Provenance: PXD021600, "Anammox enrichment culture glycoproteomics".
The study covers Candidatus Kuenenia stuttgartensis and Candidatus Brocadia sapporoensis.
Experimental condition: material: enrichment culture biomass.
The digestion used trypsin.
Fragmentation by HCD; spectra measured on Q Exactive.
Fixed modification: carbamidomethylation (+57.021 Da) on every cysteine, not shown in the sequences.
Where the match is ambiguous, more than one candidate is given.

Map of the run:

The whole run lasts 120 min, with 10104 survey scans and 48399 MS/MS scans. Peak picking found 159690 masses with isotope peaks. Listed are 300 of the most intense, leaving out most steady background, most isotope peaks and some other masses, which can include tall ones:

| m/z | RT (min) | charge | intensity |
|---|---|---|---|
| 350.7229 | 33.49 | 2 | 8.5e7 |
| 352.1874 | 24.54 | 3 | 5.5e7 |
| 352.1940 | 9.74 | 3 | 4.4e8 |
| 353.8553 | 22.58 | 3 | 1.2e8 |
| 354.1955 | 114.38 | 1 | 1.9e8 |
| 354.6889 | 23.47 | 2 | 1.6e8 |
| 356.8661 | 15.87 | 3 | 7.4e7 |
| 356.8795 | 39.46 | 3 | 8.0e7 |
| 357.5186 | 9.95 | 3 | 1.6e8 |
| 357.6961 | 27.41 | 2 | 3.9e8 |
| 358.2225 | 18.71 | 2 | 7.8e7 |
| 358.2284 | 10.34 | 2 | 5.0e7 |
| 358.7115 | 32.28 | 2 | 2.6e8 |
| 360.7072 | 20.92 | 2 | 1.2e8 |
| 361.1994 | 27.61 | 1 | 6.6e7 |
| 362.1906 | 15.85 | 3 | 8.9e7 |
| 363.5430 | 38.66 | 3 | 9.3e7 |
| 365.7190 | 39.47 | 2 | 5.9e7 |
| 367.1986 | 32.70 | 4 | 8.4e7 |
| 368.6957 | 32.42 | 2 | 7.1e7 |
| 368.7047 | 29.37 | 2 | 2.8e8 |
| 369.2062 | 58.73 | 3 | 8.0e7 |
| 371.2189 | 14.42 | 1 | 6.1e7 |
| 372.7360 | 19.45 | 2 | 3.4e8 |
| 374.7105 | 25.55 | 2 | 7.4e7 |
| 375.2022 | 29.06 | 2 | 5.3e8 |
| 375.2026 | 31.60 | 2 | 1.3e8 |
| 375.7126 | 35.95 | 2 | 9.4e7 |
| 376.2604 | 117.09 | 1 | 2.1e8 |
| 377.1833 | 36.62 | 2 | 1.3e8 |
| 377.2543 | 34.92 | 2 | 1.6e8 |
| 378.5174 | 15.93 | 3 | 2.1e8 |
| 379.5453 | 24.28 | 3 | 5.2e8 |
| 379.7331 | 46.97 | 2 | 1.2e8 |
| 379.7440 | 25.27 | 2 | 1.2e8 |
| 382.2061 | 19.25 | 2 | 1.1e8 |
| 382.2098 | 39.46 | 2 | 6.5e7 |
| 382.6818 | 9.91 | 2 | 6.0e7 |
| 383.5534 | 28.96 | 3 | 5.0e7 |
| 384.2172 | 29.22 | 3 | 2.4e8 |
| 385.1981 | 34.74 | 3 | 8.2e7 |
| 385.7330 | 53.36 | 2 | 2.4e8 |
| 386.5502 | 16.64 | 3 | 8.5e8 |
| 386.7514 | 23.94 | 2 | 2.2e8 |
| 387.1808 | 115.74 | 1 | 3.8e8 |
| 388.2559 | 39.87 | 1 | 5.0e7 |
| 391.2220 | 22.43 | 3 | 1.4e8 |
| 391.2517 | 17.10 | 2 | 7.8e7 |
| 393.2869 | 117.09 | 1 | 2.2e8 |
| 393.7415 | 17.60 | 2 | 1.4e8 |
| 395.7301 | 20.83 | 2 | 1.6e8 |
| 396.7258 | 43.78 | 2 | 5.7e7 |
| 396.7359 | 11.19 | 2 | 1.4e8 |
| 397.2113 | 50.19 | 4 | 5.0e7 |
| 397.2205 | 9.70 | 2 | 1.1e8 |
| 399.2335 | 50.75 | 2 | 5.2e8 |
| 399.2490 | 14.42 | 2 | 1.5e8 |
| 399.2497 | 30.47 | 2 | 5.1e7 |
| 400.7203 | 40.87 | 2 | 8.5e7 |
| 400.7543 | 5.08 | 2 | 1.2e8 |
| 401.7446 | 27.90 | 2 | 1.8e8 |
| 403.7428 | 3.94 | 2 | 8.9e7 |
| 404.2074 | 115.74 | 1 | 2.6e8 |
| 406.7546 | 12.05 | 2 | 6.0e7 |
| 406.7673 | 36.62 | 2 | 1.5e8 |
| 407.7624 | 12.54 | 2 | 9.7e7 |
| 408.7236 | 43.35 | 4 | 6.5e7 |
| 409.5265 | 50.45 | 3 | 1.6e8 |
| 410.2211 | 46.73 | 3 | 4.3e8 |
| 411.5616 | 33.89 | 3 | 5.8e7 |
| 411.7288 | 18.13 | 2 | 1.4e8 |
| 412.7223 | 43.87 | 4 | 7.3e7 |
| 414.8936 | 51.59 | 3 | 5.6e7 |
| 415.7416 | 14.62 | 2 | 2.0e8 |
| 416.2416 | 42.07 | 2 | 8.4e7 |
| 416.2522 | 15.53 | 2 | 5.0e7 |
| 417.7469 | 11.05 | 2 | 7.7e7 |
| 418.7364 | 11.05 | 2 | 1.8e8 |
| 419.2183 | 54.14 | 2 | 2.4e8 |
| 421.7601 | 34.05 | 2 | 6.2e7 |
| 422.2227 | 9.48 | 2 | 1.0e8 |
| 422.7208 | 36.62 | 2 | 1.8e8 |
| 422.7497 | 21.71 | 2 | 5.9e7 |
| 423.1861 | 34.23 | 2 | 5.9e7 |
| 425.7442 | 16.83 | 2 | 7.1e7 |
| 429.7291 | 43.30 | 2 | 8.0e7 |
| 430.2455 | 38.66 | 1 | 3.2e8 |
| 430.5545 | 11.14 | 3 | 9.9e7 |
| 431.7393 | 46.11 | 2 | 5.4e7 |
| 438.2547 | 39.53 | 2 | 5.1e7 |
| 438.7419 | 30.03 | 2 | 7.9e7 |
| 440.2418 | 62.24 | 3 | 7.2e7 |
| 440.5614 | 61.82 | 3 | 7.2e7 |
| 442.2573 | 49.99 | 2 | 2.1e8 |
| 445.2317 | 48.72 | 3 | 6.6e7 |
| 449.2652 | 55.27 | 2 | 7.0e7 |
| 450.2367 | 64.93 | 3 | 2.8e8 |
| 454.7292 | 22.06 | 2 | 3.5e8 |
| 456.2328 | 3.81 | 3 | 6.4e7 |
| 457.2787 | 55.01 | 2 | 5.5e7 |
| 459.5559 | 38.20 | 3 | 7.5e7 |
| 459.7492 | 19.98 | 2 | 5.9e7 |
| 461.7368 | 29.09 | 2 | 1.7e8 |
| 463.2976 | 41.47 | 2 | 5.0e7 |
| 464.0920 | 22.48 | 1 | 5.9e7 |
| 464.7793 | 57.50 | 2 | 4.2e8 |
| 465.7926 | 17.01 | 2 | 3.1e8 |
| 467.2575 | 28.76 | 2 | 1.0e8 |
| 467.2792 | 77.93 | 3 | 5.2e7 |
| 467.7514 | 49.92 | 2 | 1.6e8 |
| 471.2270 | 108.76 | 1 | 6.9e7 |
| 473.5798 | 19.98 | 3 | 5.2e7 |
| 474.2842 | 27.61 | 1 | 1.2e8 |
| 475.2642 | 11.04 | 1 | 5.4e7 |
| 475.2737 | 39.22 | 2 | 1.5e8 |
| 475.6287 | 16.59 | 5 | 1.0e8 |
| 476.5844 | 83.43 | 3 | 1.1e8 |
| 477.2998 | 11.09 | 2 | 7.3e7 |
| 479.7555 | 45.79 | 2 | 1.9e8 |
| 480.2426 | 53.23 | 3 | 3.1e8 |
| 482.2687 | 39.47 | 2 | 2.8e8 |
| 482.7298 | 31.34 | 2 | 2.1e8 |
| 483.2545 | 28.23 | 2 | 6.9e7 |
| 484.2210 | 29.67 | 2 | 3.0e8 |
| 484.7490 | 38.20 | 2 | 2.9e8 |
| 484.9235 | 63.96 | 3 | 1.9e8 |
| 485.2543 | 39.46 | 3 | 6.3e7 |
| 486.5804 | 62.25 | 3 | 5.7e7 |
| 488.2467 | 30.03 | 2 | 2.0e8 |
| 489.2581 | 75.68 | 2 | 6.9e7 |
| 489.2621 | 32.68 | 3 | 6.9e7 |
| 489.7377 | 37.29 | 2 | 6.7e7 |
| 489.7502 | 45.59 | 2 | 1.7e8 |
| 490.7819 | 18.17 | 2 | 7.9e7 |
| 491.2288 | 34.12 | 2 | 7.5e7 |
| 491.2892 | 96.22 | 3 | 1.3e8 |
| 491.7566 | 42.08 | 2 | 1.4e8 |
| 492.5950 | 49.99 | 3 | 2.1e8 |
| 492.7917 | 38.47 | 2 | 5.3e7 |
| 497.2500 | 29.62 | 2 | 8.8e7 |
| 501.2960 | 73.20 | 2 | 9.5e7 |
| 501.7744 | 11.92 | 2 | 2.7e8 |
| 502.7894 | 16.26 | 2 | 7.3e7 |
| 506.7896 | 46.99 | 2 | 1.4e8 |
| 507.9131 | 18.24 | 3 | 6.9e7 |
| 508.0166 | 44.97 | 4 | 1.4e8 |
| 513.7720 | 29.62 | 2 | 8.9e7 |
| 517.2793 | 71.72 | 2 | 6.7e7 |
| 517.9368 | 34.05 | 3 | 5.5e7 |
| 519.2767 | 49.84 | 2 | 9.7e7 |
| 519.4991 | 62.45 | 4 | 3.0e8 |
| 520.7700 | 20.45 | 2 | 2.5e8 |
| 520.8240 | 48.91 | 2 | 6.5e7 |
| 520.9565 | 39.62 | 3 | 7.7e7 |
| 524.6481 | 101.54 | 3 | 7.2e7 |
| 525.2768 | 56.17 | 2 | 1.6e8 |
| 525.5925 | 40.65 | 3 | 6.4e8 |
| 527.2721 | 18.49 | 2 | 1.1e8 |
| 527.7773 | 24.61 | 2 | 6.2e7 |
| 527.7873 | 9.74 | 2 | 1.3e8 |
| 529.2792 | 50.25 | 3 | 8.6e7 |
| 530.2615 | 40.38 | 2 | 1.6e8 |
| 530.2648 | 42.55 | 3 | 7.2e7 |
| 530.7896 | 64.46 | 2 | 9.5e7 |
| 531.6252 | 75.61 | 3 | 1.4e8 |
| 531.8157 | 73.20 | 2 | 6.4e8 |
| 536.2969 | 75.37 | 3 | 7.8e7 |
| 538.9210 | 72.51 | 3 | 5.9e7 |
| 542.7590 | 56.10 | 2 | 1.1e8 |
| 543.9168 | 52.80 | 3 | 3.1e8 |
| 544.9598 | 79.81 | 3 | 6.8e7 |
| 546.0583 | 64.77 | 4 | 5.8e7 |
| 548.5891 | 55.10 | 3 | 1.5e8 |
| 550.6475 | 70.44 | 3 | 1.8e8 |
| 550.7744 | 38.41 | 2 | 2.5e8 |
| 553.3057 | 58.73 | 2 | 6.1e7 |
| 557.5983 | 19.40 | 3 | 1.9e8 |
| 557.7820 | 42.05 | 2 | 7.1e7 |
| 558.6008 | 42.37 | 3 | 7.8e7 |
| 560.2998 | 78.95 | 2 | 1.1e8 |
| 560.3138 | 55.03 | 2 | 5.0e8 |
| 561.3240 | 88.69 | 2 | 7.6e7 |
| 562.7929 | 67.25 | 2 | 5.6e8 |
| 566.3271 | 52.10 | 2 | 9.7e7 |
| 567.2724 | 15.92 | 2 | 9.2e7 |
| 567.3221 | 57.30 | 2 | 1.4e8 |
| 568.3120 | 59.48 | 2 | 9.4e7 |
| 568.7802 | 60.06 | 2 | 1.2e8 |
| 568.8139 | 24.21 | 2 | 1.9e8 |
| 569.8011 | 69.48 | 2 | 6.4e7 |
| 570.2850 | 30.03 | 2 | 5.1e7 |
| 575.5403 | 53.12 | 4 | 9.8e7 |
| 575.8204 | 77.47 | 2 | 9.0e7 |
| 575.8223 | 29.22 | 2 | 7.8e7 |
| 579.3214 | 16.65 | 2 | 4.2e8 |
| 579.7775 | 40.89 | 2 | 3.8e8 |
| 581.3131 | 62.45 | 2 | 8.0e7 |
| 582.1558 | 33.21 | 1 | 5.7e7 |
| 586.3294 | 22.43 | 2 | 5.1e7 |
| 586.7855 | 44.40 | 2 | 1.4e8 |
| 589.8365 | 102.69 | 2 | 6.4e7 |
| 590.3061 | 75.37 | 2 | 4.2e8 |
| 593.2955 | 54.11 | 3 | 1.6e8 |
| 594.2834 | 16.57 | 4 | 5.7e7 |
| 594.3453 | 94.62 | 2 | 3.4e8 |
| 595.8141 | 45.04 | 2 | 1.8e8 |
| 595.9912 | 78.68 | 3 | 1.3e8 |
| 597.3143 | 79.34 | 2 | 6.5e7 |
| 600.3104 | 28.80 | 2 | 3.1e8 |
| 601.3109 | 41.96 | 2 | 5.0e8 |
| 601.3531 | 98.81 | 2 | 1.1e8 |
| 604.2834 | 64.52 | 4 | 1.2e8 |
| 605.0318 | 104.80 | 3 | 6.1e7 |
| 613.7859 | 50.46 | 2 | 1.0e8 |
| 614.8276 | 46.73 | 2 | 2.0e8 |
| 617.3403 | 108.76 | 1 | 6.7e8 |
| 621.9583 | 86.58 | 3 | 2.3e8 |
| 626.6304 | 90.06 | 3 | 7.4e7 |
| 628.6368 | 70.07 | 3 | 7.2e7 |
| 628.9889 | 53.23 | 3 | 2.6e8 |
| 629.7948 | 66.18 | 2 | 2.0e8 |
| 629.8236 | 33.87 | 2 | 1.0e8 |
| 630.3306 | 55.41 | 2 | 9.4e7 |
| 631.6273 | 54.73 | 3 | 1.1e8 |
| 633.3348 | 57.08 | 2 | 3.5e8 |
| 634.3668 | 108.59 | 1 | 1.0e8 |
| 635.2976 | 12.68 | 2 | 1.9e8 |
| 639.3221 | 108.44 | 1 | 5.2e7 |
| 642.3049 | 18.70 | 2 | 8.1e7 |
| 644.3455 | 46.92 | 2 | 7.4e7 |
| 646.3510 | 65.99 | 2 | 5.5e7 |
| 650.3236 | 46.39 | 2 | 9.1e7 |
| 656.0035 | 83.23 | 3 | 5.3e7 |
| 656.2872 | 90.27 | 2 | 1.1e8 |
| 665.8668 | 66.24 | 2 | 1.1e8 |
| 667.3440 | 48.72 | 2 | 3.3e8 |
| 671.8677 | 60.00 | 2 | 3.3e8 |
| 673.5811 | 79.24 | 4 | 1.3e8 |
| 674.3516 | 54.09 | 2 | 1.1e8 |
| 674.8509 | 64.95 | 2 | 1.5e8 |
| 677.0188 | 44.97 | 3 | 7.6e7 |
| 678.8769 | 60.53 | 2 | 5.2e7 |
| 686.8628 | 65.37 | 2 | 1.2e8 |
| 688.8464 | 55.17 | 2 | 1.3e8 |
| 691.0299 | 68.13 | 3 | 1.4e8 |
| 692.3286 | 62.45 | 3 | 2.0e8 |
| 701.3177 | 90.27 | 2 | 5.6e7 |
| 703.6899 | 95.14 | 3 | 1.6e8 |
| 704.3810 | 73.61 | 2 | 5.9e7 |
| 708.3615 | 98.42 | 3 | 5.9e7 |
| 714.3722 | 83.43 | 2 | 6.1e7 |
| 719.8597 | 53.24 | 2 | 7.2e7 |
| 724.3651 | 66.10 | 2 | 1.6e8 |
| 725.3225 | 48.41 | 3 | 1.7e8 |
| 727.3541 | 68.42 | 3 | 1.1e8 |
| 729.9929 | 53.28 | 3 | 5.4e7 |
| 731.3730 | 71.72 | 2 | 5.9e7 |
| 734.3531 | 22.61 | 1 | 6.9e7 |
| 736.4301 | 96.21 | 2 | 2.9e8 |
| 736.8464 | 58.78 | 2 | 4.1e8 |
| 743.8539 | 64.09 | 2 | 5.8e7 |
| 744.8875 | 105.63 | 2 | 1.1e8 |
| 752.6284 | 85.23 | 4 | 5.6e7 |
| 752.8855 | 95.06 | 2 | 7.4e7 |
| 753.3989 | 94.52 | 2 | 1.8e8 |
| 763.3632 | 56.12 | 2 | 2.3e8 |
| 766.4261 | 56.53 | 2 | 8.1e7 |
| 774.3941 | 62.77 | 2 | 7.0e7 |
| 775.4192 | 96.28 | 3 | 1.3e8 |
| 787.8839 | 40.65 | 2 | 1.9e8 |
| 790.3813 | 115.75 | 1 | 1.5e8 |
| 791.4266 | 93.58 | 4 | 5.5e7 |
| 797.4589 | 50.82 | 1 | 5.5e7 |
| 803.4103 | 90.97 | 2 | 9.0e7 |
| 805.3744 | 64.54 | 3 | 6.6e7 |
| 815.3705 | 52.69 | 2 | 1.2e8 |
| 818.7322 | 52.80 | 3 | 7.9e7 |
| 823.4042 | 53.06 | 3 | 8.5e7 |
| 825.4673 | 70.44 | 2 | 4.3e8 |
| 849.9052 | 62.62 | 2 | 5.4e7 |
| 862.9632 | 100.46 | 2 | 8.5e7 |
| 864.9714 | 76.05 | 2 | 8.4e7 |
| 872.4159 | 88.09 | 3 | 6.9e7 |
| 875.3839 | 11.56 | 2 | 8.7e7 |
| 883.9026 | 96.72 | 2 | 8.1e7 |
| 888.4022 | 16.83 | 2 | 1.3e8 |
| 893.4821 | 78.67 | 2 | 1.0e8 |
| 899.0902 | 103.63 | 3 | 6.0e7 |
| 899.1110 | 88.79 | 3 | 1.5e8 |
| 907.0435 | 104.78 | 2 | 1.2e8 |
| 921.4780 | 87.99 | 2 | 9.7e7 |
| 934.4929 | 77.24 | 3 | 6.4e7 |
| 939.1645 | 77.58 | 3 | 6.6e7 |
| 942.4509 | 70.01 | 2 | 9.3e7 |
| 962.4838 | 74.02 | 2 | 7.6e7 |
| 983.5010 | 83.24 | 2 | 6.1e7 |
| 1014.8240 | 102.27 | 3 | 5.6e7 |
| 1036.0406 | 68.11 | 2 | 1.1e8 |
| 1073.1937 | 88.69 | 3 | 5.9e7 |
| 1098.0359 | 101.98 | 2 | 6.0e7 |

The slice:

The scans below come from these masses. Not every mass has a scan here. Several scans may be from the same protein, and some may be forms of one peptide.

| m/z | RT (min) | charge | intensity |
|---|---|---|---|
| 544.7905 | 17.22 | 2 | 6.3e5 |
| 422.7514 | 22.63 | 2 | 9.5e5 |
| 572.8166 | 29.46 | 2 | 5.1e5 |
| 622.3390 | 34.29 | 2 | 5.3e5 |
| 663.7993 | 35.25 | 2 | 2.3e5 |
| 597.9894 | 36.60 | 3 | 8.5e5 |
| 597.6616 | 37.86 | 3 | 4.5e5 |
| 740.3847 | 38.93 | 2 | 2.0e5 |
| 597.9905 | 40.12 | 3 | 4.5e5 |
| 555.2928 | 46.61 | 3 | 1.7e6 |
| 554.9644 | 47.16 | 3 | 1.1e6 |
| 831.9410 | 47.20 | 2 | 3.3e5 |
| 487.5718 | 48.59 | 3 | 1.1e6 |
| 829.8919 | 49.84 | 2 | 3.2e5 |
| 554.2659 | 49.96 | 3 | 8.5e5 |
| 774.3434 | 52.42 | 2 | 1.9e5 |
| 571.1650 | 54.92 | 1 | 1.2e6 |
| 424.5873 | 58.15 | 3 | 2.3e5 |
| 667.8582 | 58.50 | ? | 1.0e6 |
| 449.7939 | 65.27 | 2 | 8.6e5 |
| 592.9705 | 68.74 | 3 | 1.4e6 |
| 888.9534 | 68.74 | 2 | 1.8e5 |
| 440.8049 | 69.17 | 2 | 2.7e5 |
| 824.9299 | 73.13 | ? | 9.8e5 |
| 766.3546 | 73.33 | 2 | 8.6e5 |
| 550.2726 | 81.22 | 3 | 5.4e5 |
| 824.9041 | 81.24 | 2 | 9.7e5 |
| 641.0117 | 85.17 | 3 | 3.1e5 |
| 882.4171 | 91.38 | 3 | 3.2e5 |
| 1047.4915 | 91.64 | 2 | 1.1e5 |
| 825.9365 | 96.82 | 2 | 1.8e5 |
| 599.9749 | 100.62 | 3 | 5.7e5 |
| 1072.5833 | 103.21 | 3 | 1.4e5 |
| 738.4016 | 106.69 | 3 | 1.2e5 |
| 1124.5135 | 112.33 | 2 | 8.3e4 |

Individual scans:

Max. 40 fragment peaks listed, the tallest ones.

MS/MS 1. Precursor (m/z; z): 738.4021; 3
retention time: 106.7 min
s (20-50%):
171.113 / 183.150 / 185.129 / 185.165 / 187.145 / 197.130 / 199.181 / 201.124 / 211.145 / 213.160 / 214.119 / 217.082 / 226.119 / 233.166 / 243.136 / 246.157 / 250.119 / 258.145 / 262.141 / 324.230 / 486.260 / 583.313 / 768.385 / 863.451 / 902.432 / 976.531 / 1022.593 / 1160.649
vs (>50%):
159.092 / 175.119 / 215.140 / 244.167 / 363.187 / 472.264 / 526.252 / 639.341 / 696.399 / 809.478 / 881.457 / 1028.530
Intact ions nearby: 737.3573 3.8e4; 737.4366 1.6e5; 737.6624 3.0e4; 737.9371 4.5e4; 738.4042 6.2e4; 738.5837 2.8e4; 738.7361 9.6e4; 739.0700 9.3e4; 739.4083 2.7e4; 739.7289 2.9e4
ID: KEDIPLLVNYFLELYTDK
Match confidence: 99%
Labelled peaks: 262.141 = y2, 363.187 = y3, 526.252 = y4, 639.341 = y5, 768.385 = y6, 881.457 = y7, 1028.530 = y8, 258.145 = b2, 486.260 = b4, 583.313 = b5, 696.399 = b6, 809.478 = b7, 1022.593 = b9, 976.531 = b16^2, 863.451 = y7-18, 183.150 = int IP-28, 185.165 = int LV-28, 211.145 = int IP, 213.160 = int LV, 214.119 = int VN, 215.140 = int LE-28, 217.082 = int TD, 243.136 = int LE, 324.230 = int IPL

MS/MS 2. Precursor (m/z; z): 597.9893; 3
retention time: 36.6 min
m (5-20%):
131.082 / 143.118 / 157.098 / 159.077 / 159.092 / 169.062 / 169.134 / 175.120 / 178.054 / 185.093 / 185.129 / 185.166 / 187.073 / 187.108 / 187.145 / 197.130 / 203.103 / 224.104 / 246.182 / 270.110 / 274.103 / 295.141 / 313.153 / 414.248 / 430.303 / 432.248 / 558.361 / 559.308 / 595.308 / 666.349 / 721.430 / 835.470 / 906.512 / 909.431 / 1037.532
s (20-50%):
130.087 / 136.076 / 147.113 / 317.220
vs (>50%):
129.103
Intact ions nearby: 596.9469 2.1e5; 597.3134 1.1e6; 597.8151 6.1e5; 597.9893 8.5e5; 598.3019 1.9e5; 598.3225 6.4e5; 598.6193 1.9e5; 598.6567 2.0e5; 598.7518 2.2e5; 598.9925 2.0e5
ID: KTTLDPVKNEAYN(+0.98)GLK
Match confidence: 99%
Labelled peaks: 147.113 = y1, 317.220 = y3, 432.248 = y4, 595.308 = y5, 666.349 = y6, 909.431 = y8, 1037.532 = y9, 559.308 = b5, 129.103 = y1-18, 130.087 = y1-17, 157.098 = b3-18^2, 136.076 = imm Y

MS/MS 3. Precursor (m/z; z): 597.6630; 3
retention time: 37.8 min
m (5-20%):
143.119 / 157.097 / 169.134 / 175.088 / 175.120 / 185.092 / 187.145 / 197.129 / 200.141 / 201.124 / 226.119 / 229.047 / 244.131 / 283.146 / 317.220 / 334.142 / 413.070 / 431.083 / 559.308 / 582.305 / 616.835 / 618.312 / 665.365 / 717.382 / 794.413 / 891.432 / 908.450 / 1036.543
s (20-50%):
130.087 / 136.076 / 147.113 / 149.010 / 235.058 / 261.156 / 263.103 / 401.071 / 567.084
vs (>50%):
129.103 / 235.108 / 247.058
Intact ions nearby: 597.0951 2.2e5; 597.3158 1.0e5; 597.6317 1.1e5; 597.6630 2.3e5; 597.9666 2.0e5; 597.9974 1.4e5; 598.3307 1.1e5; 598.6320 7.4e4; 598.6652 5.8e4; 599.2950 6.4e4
Relative to scan 2, the neutral mass is about 0.98 Da lighter. Shared peaks include that scan's b5, y1 and y3. Moved by the same mass: that scan's y6 to 665.365, y8 to 908.450, y9 to 1036.543.
ID: KTTLDPVKNEAYNGLK
Match confidence: 90%
Labelled peaks: 147.113 = y1, 317.220 = y3, 665.365 = y6, 794.413 = y7, 908.450 = y8, 1036.543 = y9, 616.835 = y11^2, 559.308 = b5, 129.103 = y1-18, 130.087 = y1-17, 891.432 = y8-17, 157.097 = b3-18^2, 136.076 = imm Y

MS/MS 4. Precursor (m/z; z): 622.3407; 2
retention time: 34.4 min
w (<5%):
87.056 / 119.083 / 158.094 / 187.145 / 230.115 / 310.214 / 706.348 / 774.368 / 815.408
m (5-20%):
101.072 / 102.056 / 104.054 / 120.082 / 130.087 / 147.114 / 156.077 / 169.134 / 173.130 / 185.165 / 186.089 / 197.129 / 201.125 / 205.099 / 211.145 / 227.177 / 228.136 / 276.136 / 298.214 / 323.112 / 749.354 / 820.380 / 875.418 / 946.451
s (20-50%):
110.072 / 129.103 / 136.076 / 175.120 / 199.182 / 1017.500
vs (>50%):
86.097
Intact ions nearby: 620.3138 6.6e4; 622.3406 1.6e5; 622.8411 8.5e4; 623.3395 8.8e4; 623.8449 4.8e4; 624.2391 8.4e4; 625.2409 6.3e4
ID: IIAATNENLER
Match confidence: 80%
Labelled peaks: 175.120 = y1, 774.368 = y6, 875.418 = y7, 946.451 = y8, 1017.500 = y9, 227.177 = b2, 298.214 = b3, 158.094 = y1-17, 199.182 = a2, 228.136 = int NL, 86.097 = imm L/I, 87.056 = imm N, 102.056 = imm E

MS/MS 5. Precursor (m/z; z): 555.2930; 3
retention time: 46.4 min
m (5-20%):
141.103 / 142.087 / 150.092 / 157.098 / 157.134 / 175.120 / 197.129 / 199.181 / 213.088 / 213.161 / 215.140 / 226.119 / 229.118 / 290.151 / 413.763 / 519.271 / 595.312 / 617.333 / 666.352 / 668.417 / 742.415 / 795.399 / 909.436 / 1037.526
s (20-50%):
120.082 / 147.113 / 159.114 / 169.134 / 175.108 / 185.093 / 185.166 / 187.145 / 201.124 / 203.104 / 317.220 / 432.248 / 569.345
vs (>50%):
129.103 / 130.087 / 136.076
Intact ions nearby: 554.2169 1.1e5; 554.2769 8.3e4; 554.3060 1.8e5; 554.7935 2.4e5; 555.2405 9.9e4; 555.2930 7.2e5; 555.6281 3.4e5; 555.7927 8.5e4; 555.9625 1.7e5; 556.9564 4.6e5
Relative to scan 2, this peptide measures about 128.09 Da lighter. Recurring here: scan 2's y1, y3, y4, y5, y6, y8 and y9.
ID: TTLDPVKNEAYN(+0.98)GLK
Match confidence: 99%
Labelled peaks: 147.113 = y1, 317.220 = y3, 159.114 = y3^2, 432.248 = y4, 595.312 = y5, 666.352 = y6, 795.399 = y7, 909.436 = y8, 1037.526 = y9, 519.271 = y9^2, 617.333 = y11^2, 203.104 = b2, 129.103 = y1-18, 130.087 = y1-17, 185.093 = b2-18, 175.108 = a2, 169.134 = int PV-28, 187.145 = int TL-28, 197.129 = int PV, 201.124 = int LD-28, 213.088 = int DP, 215.140 = int TL, 229.118 = int LD, 136.076 = imm Y

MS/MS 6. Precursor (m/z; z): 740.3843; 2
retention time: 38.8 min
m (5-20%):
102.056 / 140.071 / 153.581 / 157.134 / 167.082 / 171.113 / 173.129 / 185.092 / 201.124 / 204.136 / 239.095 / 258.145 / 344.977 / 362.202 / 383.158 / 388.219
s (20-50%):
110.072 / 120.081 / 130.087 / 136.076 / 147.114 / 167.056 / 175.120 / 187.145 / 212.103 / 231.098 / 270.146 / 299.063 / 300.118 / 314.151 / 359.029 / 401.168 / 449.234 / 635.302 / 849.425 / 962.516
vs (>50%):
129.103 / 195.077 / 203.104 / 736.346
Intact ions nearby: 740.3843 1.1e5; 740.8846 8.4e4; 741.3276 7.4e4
ID: TESTVLITGESGTGK
Match confidence: 99%
Labelled peaks: 147.114 = y1, 204.136 = y2, 362.202 = y4, 449.234 = y5, 635.302 = y7, 736.346 = y8, 849.425 = y9, 962.516 = y10, 231.098 = b2, 129.103 = y1-18, 130.087 = y1-17, 300.118 = b3-18, 401.168 = b4-18, 203.104 = a2, 102.056 = imm E

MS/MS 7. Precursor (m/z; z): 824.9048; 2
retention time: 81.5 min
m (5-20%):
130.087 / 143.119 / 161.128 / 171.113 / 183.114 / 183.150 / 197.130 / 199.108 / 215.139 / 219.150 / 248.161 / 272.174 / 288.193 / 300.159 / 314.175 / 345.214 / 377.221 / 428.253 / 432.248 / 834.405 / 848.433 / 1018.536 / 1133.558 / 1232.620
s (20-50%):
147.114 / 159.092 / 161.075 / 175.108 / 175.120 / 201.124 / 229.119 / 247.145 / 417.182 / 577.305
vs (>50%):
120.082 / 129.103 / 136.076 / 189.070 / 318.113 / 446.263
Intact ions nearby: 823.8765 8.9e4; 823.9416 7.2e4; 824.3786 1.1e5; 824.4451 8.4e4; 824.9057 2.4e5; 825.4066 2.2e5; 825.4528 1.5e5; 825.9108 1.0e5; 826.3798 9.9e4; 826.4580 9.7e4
ID: GMEVVDAIEQMPTTK
Match confidence: 99%
Labelled peaks: 147.114 = y1, 248.161 = y2, 446.263 = y4, 577.305 = y5, 834.405 = y7, 1018.536 = y9, 1133.558 = y10, 1232.620 = y11, 189.070 = b2, 318.113 = b3, 417.182 = b4, 129.103 = y1-18, 130.087 = y1-17, 428.253 = y4-18, 161.075 = a2, 171.113 = int PT-28, 199.108 = int PT, 201.124 = int EV-28, 229.119 = int EV, 300.159 = int DAI, 314.175 = int VVD

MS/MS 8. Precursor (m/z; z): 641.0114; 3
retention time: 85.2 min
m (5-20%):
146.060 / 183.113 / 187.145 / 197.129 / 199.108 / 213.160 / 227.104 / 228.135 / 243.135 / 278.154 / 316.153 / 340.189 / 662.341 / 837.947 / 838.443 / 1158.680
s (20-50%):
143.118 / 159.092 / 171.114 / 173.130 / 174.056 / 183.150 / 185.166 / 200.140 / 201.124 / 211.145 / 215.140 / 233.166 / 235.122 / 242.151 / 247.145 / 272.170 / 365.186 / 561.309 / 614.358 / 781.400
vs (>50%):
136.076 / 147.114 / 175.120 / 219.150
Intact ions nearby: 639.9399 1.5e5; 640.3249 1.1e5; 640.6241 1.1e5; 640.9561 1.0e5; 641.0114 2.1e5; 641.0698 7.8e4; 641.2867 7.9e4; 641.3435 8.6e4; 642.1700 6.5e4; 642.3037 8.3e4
ID: FVISDIVSDREVPVSMK
Match confidence: 90%
Labelled peaks: 147.114 = y1, 278.154 = y2, 365.186 = y3, 561.309 = y5, 781.400 = y14^2, 837.947 = y15^2, 247.145 = b2, 219.150 = a2, 316.153 = int ISD, 838.443 = y15^2 isotope

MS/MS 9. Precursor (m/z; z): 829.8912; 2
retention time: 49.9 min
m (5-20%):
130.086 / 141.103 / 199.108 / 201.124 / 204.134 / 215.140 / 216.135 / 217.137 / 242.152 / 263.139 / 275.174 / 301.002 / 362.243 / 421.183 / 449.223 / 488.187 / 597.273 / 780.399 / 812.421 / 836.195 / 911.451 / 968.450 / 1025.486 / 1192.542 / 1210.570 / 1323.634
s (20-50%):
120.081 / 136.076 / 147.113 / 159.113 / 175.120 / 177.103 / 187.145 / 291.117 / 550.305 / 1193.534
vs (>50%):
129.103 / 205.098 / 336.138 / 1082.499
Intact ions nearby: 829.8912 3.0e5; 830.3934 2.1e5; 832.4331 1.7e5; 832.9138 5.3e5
ID: GFMIQGGGMTEGMSKK
Match confidence: 99%
Labelled peaks: 147.113 = y1, 362.243 = y3, 550.305 = y5, 780.399 = y7, 968.450 = y9, 1025.486 = y10, 1082.499 = y11, 1210.570 = y12, 1323.634 = y13, 205.098 = b2, 336.138 = b3, 449.223 = b4, 129.103 = y1-18, 130.086 = y1-17, 1192.542 = y12-18, 1193.534 = y12-17, 597.273 = y12-17^2, 177.103 = a2, 216.135 = int SK, 242.152 = int IQ, 120.081 = imm F

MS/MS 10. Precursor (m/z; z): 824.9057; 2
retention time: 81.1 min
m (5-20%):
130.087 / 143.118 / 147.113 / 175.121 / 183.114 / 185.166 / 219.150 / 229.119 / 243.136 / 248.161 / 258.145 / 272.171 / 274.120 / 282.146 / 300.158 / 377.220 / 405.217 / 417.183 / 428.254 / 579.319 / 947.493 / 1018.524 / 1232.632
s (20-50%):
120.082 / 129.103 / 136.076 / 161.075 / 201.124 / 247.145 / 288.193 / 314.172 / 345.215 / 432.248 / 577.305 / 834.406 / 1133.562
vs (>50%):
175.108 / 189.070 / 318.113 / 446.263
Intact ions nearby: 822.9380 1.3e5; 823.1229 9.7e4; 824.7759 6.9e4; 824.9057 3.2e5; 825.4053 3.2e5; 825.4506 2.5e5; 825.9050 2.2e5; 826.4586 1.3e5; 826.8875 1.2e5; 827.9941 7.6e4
Same precursor as scan 7 and at about the same time. Recurring here: scan 7's y1, y2, y4, y5, y7, y9, y10 and y11.
ID: GMEVVDAIEQMPTTK
Match confidence: 99%
Labelled peaks: 147.113 = y1, 248.161 = y2, 446.263 = y4, 577.305 = y5, 834.406 = y7, 947.493 = y8, 1018.524 = y9, 1133.562 = y10, 1232.632 = y11, 189.070 = b2, 318.113 = b3, 417.183 = b4, 129.103 = y1-18, 130.087 = y1-17, 428.254 = y4-18, 161.075 = a2, 201.124 = int EV-28, 229.119 = int EV, 243.136 = int IE, 300.158 = int DAI, 314.172 = int VVD

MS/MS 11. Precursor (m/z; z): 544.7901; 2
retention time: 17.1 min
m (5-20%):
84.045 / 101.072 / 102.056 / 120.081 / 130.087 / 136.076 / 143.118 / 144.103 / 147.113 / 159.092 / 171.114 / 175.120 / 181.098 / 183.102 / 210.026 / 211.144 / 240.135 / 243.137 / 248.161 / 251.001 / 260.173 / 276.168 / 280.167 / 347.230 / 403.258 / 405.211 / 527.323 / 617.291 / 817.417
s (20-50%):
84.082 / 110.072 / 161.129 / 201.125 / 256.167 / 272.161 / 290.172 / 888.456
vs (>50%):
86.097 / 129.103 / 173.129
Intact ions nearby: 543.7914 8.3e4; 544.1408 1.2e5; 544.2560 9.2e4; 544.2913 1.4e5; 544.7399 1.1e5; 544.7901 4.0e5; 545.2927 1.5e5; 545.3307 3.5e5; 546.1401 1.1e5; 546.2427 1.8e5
ID: TVAGNQIETR
Match confidence: 99%
Labelled peaks: 175.120 = y1, 276.168 = y2, 405.211 = y3, 817.417 = y7, 888.456 = y8, 201.125 = b2, 272.161 = b3, 173.129 = a2, 84.045 = imm E-18, 86.097 = imm L/I, 101.072 = imm Q, 102.056 = imm E

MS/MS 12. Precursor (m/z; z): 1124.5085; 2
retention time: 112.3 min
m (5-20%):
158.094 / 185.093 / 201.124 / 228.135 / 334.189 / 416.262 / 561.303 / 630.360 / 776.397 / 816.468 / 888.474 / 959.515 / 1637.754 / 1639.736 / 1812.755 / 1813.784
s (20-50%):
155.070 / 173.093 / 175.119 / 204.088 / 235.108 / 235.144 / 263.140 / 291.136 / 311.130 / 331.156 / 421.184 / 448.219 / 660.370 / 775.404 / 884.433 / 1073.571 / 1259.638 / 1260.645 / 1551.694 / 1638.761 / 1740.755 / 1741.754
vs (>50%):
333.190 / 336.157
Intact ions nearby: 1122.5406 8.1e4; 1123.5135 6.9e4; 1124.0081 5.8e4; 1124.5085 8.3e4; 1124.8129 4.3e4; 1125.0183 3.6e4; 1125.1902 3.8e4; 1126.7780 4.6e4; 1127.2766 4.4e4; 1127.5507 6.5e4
ID: unidentified

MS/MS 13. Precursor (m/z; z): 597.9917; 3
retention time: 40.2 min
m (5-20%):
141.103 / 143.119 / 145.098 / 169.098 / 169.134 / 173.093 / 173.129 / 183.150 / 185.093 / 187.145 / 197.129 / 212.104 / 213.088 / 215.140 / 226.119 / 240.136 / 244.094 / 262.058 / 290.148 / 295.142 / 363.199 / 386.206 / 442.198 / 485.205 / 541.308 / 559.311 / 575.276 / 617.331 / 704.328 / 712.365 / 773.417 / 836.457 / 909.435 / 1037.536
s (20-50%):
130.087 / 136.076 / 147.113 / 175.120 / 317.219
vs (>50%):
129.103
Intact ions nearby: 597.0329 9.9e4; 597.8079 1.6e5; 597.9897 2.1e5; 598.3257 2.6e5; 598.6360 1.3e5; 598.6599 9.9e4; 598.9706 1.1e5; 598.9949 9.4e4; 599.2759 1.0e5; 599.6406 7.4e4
The same precursor as scan 2, but 4 min later. Shared peaks include scan 2's b5, y1, y3, y8 and y9.
ID: KTTLDPVKNEAYN(+0.98)GLK
Match confidence: 75%
Lower-ranked matches: KTTLDPVKN(+0.98)EAYNGLK [10%]
The doubt is over which residue is modified.
Labelled peaks for the first candidate: 147.113 = y1, 317.219 = y3, 909.435 = y8, 1037.536 = y9, 617.331 = y11^2, 559.311 = b5, 129.103 = y1-18, 130.087 = y1-17, 136.076 = imm Y

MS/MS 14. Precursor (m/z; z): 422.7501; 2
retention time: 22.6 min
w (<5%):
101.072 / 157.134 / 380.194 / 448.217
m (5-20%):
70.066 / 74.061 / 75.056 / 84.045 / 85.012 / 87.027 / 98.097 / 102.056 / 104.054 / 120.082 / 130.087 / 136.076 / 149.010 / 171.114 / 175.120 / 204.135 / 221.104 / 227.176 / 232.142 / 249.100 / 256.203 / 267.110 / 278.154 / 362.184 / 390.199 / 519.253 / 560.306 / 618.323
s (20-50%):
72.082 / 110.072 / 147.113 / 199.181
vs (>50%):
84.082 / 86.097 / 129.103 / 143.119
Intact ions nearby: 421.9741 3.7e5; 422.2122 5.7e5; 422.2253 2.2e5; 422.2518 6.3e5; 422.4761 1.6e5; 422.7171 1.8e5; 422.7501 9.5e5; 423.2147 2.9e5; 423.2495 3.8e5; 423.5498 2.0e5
ID: LLVASEGR
Match confidence: 80%
Labelled peaks: 175.120 = y1, 232.142 = y2, 448.217 = y4, 519.253 = y5, 618.323 = y6, 227.176 = b2, 199.181 = a2, 72.082 = imm V, 84.045 = imm E-18, 86.097 = imm L/I, 102.056 = imm E

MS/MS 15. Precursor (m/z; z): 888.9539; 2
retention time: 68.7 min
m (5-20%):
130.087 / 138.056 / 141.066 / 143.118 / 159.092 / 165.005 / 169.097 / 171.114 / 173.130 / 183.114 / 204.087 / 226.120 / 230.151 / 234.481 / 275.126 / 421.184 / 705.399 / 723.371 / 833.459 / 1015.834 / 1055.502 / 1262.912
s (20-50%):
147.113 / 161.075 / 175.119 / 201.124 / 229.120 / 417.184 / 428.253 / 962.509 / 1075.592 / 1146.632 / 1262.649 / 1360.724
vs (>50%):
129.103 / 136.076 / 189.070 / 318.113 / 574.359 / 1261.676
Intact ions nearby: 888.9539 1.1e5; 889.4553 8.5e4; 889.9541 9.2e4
Relative to scan 10, this peptide measures about 128.10 Da heavier. Shared peaks include scan 10's b2, b3, b4 and y1. Moved by the same mass: scan 10's y4 to 574.359 (y5 here), y5 to 705.399 (y6 here), y7 to 962.509 (y8 here), y8 to 1075.592 (y9 here), y9 to 1146.632 (y10 here).
ID: GMEVVDAIEQMPTTKK
Match confidence: 99%
Labelled peaks: 147.113 = y1, 574.359 = y5, 705.399 = y6, 833.459 = y7, 962.509 = y8, 1075.592 = y9, 1146.632 = y10, 1360.724 = y12, 189.070 = b2, 318.113 = b3, 417.184 = b4, 129.103 = y1-18, 130.087 = y1-17, 161.075 = a2, 201.124 = int EV-28, 229.120 = int EV, 230.151 = int TK, 428.253 = int PTTK

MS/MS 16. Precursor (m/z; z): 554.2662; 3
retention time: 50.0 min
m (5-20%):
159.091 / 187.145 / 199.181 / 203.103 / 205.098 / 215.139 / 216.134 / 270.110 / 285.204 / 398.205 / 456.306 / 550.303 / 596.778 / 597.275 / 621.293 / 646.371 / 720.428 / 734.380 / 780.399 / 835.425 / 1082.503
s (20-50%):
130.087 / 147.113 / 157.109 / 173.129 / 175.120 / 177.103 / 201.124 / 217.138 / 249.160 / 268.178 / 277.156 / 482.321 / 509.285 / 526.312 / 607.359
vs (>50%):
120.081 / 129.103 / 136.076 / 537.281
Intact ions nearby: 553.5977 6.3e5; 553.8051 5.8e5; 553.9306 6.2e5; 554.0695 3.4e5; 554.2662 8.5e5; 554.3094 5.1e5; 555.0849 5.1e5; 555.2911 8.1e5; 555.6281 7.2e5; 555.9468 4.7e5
ID: GFMIQGGGMTEGMSKK as its M+2 isotope
Match confidence: 90%
Labelled peaks: 147.113 = y1, 550.303 = y5, 780.399 = y7, 1082.503 = y11, 205.098 = b2, 129.103 = y1-18, 130.087 = y1-17, 596.778 = y12-18^2, 597.275 = y12-17^2, 177.103 = a2, 120.081 = imm F

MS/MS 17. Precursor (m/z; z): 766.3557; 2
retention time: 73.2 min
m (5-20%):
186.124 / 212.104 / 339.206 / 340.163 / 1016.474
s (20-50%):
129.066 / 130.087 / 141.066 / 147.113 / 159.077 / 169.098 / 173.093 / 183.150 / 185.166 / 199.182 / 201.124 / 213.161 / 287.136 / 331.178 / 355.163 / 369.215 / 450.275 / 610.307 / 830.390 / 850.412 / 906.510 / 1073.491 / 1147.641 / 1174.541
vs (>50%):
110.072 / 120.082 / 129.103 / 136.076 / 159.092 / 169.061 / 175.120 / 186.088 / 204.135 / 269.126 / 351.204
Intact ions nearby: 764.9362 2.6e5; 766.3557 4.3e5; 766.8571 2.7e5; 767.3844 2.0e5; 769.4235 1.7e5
ID: GQTATGWGYCVFGK
Match confidence: 99%
Labelled peaks: 147.113 = y1, 204.135 = y2, 351.204 = y3, 450.275 = y4, 610.307 = y5, 830.390 = y7, 1016.474 = y8, 1073.491 = y9, 1174.541 = y10, 186.088 = b2, 287.136 = b3, 129.103 = y1-18, 130.087 = y1-17, 186.124 = y2-18, 169.061 = b2-17, 269.126 = b3-18, 340.163 = b4-18, 141.066 = int TG-18, 159.077 = int TG, 173.093 = int TA, 120.082 = imm F, 136.076 = imm Y, 159.092 = imm W

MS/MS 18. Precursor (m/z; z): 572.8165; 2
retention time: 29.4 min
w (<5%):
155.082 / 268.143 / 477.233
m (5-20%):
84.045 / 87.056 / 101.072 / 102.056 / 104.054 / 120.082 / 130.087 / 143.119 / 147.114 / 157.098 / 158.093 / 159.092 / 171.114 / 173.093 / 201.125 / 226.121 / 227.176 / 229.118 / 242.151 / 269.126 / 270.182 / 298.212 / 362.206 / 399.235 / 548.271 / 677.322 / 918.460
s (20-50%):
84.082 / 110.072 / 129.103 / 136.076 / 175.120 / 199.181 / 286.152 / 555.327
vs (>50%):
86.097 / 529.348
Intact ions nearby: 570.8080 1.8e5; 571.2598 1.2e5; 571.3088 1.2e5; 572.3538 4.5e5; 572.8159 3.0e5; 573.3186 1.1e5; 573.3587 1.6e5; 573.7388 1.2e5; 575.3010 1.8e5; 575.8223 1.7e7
ID: LIAAVEADNTK
Match confidence: 99%
Labelled peaks: 147.114 = y1, 362.206 = y3, 477.233 = y4, 548.271 = y5, 677.322 = y6, 918.460 = y9, 227.176 = b2, 298.212 = b3, 129.103 = y1-18, 130.087 = y1-17, 199.181 = a2, 242.151 = int AAV, 84.045 = imm E-18, 84.082 = imm K-17, 86.097 = imm L/I, 87.056 = imm N, 102.056 = imm E

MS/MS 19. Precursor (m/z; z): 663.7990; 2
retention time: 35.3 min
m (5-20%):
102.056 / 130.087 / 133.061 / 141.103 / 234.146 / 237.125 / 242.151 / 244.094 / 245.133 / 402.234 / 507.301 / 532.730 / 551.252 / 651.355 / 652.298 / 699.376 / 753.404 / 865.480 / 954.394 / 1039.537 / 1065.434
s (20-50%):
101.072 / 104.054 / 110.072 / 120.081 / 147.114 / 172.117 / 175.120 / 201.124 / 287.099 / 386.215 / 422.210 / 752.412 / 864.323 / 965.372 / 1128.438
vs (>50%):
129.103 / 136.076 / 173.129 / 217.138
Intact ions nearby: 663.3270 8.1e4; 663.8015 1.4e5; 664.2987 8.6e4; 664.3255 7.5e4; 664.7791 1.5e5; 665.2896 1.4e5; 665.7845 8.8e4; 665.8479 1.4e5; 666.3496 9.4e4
ID: MIQGGGMTEGMSK
Match confidence: 99%
Labelled peaks: 147.114 = y1, 234.146 = y2, 422.210 = y4, 551.252 = y5, 652.298 = y6, 245.133 = b2, 129.103 = y1-18, 130.087 = y1-17, 1065.434 = y11-17, 532.730 = y11-18^2, 217.138 = a2, 101.072 = imm Q, 102.056 = imm E, 104.054 = imm M

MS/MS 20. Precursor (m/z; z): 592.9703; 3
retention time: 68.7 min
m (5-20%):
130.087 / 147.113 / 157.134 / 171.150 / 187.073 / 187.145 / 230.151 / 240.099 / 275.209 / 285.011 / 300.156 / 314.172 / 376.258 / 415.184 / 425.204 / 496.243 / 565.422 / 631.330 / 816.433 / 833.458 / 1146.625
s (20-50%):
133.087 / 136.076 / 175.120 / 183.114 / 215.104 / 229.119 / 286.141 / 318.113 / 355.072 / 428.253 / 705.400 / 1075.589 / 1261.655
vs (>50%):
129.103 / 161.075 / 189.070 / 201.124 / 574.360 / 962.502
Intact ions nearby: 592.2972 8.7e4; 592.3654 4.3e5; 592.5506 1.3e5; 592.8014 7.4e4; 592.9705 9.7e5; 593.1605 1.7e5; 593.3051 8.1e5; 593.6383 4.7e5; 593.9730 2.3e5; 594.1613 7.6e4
The same neutral mass as scan 15, at another charge and at about the same time. Recurring here: scan 15's b3, y1, y5, y6, y7, y8, y9 and y10.
ID: GMEVVDAIEQMPTTKK
Match confidence: 99%
Labelled peaks: 147.113 = y1, 275.209 = y2, 376.258 = y3, 574.360 = y5, 705.400 = y6, 833.458 = y7, 962.502 = y8, 1075.589 = y9, 1146.625 = y10, 1261.655 = y11, 631.330 = y11^2, 189.070 = b2, 318.113 = b3, 129.103 = y1-18, 130.087 = y1-17, 230.151 = y4-18^2, 816.433 = y7-17, 161.075 = a2, 187.073 = int DA, 201.124 = int EV-28, 215.104 = int VD, 229.119 = int EV, 286.141 = int VDA, 300.156 = int DAI, 314.172 = int VVD, 428.253 = int PTTK

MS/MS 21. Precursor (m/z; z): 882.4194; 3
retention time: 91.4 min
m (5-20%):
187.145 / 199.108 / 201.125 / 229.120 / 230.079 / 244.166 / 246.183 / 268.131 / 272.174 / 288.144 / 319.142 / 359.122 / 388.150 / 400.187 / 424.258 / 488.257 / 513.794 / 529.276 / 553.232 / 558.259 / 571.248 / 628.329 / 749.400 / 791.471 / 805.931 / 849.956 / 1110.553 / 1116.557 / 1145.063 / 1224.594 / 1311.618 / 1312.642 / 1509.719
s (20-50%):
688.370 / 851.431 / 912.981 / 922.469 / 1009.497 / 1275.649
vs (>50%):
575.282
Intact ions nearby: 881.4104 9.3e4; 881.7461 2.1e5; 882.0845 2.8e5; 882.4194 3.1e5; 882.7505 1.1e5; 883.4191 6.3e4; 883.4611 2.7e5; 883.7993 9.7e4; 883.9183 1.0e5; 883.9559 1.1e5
ID: no peptide assigned

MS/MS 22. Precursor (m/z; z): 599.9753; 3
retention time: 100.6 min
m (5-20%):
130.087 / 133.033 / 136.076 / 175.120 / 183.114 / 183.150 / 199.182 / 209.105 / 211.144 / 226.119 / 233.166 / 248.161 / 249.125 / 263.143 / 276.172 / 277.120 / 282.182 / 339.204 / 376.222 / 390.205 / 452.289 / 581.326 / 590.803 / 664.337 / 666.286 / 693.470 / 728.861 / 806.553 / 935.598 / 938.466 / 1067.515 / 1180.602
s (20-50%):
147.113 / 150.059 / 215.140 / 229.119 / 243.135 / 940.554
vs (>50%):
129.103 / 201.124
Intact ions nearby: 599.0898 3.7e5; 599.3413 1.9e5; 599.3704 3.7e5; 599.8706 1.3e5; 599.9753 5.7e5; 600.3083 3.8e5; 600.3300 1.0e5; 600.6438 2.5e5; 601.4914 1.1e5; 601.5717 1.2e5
ID: DLIEFIEAYRGDGATK
Match confidence: 99%
Labelled peaks: 147.113 = y1, 248.161 = y2, 376.222 = y4, 938.466 = y9, 1067.515 = y10, 1180.602 = y11, 590.803 = y11^2, 664.337 = y12^2, 728.861 = y13^2, 229.119 = b2, 129.103 = y1-18, 130.087 = y1-17, 201.124 = a2, 390.205 = int IEF, 136.076 = imm Y

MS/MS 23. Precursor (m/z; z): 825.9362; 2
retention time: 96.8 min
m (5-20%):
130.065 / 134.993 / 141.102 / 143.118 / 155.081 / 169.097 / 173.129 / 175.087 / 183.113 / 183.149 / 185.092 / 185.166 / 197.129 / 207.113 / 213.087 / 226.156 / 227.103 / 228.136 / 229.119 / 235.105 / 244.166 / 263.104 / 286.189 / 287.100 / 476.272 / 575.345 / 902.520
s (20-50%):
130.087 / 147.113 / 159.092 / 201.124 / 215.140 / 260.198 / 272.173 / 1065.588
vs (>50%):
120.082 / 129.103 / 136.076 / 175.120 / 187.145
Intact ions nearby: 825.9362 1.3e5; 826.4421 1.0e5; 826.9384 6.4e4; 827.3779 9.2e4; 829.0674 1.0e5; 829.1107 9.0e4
ID: LSDGNVYDLVVTDLK
Match confidence: 99%
Labelled peaks: 147.113 = y1, 260.198 = y2, 476.272 = y4, 575.345 = y5, 902.520 = y8, 1065.588 = y9, 201.124 = b2, 129.103 = y1-18, 130.087 = y1-17, 183.113 = b2-18, 173.129 = a2, 287.100 = int DGN, 136.076 = imm Y

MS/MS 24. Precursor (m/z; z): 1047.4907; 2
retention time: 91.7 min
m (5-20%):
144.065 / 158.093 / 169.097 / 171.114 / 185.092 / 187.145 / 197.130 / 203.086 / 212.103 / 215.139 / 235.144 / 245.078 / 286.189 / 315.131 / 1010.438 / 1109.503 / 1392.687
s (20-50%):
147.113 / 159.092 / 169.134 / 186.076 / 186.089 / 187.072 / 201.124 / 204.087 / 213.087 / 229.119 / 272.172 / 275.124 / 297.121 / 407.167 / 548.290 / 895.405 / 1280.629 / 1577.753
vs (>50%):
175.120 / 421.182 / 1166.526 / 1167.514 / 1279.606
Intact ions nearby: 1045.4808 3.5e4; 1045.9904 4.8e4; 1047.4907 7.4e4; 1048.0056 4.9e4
ID: MAGEQGQIIGVDMTDEMLR
Match confidence: 99%
Labelled peaks: 175.120 = y1, 548.290 = y4, 895.405 = y7, 1010.438 = y8, 1109.503 = y9, 1166.526 = y10, 1279.606 = y11, 1392.687 = y12, 203.086 = b2, 158.093 = y1-17, 297.121 = int GEQ-18, 315.131 = int GEQ

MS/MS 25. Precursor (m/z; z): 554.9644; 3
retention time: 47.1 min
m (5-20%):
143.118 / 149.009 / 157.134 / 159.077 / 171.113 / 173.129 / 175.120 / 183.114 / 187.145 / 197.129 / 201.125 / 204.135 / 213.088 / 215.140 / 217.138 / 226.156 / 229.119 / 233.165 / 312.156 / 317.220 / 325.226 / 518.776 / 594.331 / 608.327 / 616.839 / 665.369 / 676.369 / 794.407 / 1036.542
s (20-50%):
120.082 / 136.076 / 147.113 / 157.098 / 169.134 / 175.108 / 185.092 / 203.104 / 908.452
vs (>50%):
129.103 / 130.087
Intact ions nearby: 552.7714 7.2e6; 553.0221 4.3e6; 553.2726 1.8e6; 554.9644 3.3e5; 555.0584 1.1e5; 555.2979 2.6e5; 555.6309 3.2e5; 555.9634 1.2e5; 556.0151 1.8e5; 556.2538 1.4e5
Against scan 5, this peptide measures about 0.99 Da lighter. The peaks in common include that scan's b2, y1 and y3. Shifted by that mass: that scan's y5 to 594.331, y6 to 665.369, y7 to 794.407, y8 to 908.452, y9 to 1036.542.
ID: TTLDPVKNEAYNGLK
Match confidence: 99%
Labelled peaks: 147.113 = y1, 317.220 = y3, 594.331 = y5, 665.369 = y6, 794.407 = y7, 908.452 = y8, 1036.542 = y9, 518.776 = y9^2, 616.839 = y11^2, 203.104 = b2, 129.103 = y1-18, 130.087 = y1-17, 608.327 = y11-17^2, 185.092 = b2-18, 175.108 = a2, 143.118 = int GL-28, 169.134 = int PV-28, 171.113 = int GL, 187.145 = int TL-28, 197.129 = int PV, 201.125 = int LD-28, 213.088 = int DP, 215.140 = int TL, 229.119 = int LD, 312.156 = int DPV, 325.226 = int PVK, 136.076 = imm Y

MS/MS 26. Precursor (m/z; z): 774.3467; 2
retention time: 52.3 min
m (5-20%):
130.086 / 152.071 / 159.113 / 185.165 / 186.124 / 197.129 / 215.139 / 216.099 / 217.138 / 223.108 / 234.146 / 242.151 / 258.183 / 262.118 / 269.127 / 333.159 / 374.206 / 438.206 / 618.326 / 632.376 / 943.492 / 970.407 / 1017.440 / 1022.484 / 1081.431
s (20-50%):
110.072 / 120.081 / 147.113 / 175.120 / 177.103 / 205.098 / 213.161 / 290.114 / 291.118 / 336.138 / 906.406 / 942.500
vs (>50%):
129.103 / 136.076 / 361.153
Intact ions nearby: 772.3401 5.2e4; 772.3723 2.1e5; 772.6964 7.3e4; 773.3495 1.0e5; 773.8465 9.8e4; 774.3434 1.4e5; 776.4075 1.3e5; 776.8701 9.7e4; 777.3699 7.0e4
ID: GFMIQGGGMTEGM(+15.99)SK as its M+1 isotope
Match confidence: 80%
Lower-ranked matches: GFMIQGGGM(+15.99)TEGMSK as its M+1 isotope [5%]
The doubt is over which residue is modified.
Labelled peaks for the first candidate: 147.113 = y1, 234.146 = y2, 438.206 = y4, 970.407 = y10, 205.098 = b2, 336.138 = b3, 129.103 = y1-18, 130.086 = y1-17, 374.206 = y4-64, 906.406 = y10-64, 1081.431 = y11-17, 177.103 = a2, 120.081 = imm F

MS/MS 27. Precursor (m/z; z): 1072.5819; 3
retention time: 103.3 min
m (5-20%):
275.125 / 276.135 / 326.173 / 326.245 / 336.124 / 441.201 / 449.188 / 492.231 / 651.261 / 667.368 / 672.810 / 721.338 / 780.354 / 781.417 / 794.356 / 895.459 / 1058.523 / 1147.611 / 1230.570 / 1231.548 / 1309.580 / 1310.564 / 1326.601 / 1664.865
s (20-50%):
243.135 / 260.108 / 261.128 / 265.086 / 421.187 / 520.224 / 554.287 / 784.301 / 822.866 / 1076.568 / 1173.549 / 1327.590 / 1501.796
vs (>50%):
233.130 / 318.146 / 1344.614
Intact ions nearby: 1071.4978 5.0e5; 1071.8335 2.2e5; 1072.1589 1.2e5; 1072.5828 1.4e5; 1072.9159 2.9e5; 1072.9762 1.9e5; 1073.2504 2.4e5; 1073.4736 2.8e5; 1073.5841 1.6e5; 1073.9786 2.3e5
ID: VLLETNQGEIVLELYPEKAPETVENFLK
Match confidence: 60%
Labelled peaks: 1076.568 = y9, 1147.611 = y10, 1501.796 = y13, 1664.865 = y14, 326.245 = b3, 781.417 = b7-17

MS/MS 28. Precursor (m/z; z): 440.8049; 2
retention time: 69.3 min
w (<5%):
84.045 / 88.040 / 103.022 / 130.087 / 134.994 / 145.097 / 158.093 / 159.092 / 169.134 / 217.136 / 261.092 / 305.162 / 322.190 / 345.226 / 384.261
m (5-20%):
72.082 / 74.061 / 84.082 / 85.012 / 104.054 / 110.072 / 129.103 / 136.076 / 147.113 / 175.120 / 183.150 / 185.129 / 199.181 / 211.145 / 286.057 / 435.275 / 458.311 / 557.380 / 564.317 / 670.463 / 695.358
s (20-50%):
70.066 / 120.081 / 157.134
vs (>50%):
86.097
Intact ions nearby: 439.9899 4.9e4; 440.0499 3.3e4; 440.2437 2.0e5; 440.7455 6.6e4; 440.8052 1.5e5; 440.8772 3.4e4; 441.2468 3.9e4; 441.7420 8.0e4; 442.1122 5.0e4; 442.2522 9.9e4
ID: LPLVLLGR
Match confidence: 99%
Labelled peaks: 175.120 = y1, 345.226 = y3, 458.311 = y4, 557.380 = y5, 670.463 = y6, 384.261 = y7^2, 211.145 = b2, 158.093 = y1-17, 183.150 = a2, 70.066 = imm P, 72.082 = imm V, 86.097 = imm L/I

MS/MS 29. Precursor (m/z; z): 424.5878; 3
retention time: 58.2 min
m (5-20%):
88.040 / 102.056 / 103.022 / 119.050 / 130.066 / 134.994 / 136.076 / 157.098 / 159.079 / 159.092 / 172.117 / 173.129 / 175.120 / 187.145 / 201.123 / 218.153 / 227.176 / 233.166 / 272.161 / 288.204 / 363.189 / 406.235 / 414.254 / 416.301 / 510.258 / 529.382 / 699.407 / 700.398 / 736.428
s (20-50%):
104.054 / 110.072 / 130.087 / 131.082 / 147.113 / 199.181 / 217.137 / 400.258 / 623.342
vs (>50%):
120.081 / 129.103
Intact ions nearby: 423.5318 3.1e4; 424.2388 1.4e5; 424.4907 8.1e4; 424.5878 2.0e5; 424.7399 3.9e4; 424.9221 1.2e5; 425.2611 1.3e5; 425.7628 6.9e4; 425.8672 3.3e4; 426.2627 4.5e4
ID: MLSLKGEIPGVK
Match confidence: 90%
Labelled peaks: 147.113 = y1, 400.258 = y4, 699.407 = y7, 414.254 = y8^2, 129.103 = y1-18, 130.087 = y1-17, 217.137 = a2, 102.056 = imm E, 104.054 = imm M

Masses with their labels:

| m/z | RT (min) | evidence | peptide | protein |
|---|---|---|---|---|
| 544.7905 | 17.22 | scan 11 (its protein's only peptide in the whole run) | TVAGNQIETR | rpmB (rests on one peptide) |
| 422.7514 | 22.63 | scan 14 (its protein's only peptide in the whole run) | LLVASEGR (uncertain) | Uncharacterized protein (Q1Q1Q8), if the peptide is right (rests on one peptide) |
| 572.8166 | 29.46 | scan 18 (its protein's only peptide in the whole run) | LIAAVEADNTK | Glucosyl-3-phosphoglycerate synthase (Q1PW43) (rests on one peptide) |
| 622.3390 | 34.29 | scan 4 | IIAATNENLER (uncertain) | Acetoacetate metabolism regulatory protein AtoC (A0A2C9CD11), if the peptide is right |
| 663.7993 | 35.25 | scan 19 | MIQGGGMTEGMSK | ppiB |
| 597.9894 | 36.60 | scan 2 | KTTLDPVKNEAYN(+0.98)GLK | ppiB |
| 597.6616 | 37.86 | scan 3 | KTTLDPVKNEAYNGLK | ppiB |
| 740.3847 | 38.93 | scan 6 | TESTVLITGESGTGK | Acetoacetate metabolism regulatory protein AtoC (A0A2C9CD11) |
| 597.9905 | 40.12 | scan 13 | KTTLDPVKNEAYN(+0.98)GLK (site uncertain) | ppiB |
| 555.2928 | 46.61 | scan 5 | TTLDPVKNEAYN(+0.98)GLK | ppiB |
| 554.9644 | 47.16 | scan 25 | TTLDPVKNEAYNGLK | ppiB |
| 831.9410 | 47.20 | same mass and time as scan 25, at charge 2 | TTLDPVKNEAYNGLK | ppiB |
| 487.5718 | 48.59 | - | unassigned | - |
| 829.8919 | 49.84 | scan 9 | GFMIQGGGMTEGMSKK | ppiB |
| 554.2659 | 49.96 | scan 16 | GFMIQGGGMTEGMSKK as its M+2 isotope | ppiB |
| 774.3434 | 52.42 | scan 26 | GFMIQGGGMTEGM(+15.99)SK as its M+1 isotope (site uncertain) | ppiB |
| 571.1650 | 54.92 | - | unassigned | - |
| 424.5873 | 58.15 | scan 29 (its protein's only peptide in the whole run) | MLSLKGEIPGVK | rpsN (rests on one peptide) |
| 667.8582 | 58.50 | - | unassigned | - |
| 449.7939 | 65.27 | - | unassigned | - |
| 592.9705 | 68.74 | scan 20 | GMEVVDAIEQMPTTKK | ppiB |
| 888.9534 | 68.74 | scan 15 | GMEVVDAIEQMPTTKK | ppiB |
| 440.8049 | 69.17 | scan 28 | LPLVLLGR | Arsenite methyltransferase (Q1PWV4) |
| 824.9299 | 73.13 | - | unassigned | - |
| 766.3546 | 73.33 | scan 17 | GQTATGWGYCVFGK | ppiB |
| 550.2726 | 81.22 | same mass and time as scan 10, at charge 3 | GMEVVDAIEQMPTTK | ppiB |
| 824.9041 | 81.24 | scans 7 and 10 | GMEVVDAIEQMPTTK | ppiB |
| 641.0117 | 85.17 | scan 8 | FVISDIVSDREVPVSMK | Arsenite methyltransferase (Q1PWV4) |
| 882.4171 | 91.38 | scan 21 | unassigned | - |
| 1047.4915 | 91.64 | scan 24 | MAGEQGQIIGVDMTDEMLR | Arsenite methyltransferase (Q1PWV4) |
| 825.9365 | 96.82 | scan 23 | LSDGNVYDLVVTDLK | Acetoacetate metabolism regulatory protein AtoC (A0A2C9CD11) |
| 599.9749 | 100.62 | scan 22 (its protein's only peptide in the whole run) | DLIEFIEAYRGDGATK | Apolipoprotein A1/A4/E domain protein (Q1PVJ1) (rests on one peptide) |
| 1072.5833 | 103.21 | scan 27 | VLLETNQGEIVLELYPEKAPETVENFLK (uncertain) | ppiB, if the peptide is right |
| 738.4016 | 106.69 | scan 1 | KEDIPLLVNYFLELYTDK | Acetoacetate metabolism regulatory protein AtoC (A0A2C9CD11) |
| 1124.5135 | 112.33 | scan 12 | unassigned | - |

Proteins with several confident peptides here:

- Scans 1, 6 and 23: 3 peptides of Acetoacetate metabolism regulatory protein AtoC (atoC_2, A0A2C9CD11, Kuenenia stuttgartiensis). These scans cover residues 56-70, 178-192 and 333-350 of its 481 residues. Scan 4 may belong here too.
- Scans 2, 3, 5, 7, 9, 10, 13, 15, 16, 17, 19, 20, 25 and 26: 8 peptides of Peptidyl-prolyl cis-trans isomerase (ppiB, Q1PYD2, Kuenenia stuttgartiensis). These scans cover residues 73-103, 138-151 and 155-170 of its 190 residues. Scan 27 may belong here too.
- Scans 8, 24 and 28: 3 peptides of Arsenite methyltransferase (kustc0972, Q1PWV4, Kuenenia stuttgartiensis). These scans cover residues 154-161, 330-348 and 415-431 of its 563 residues.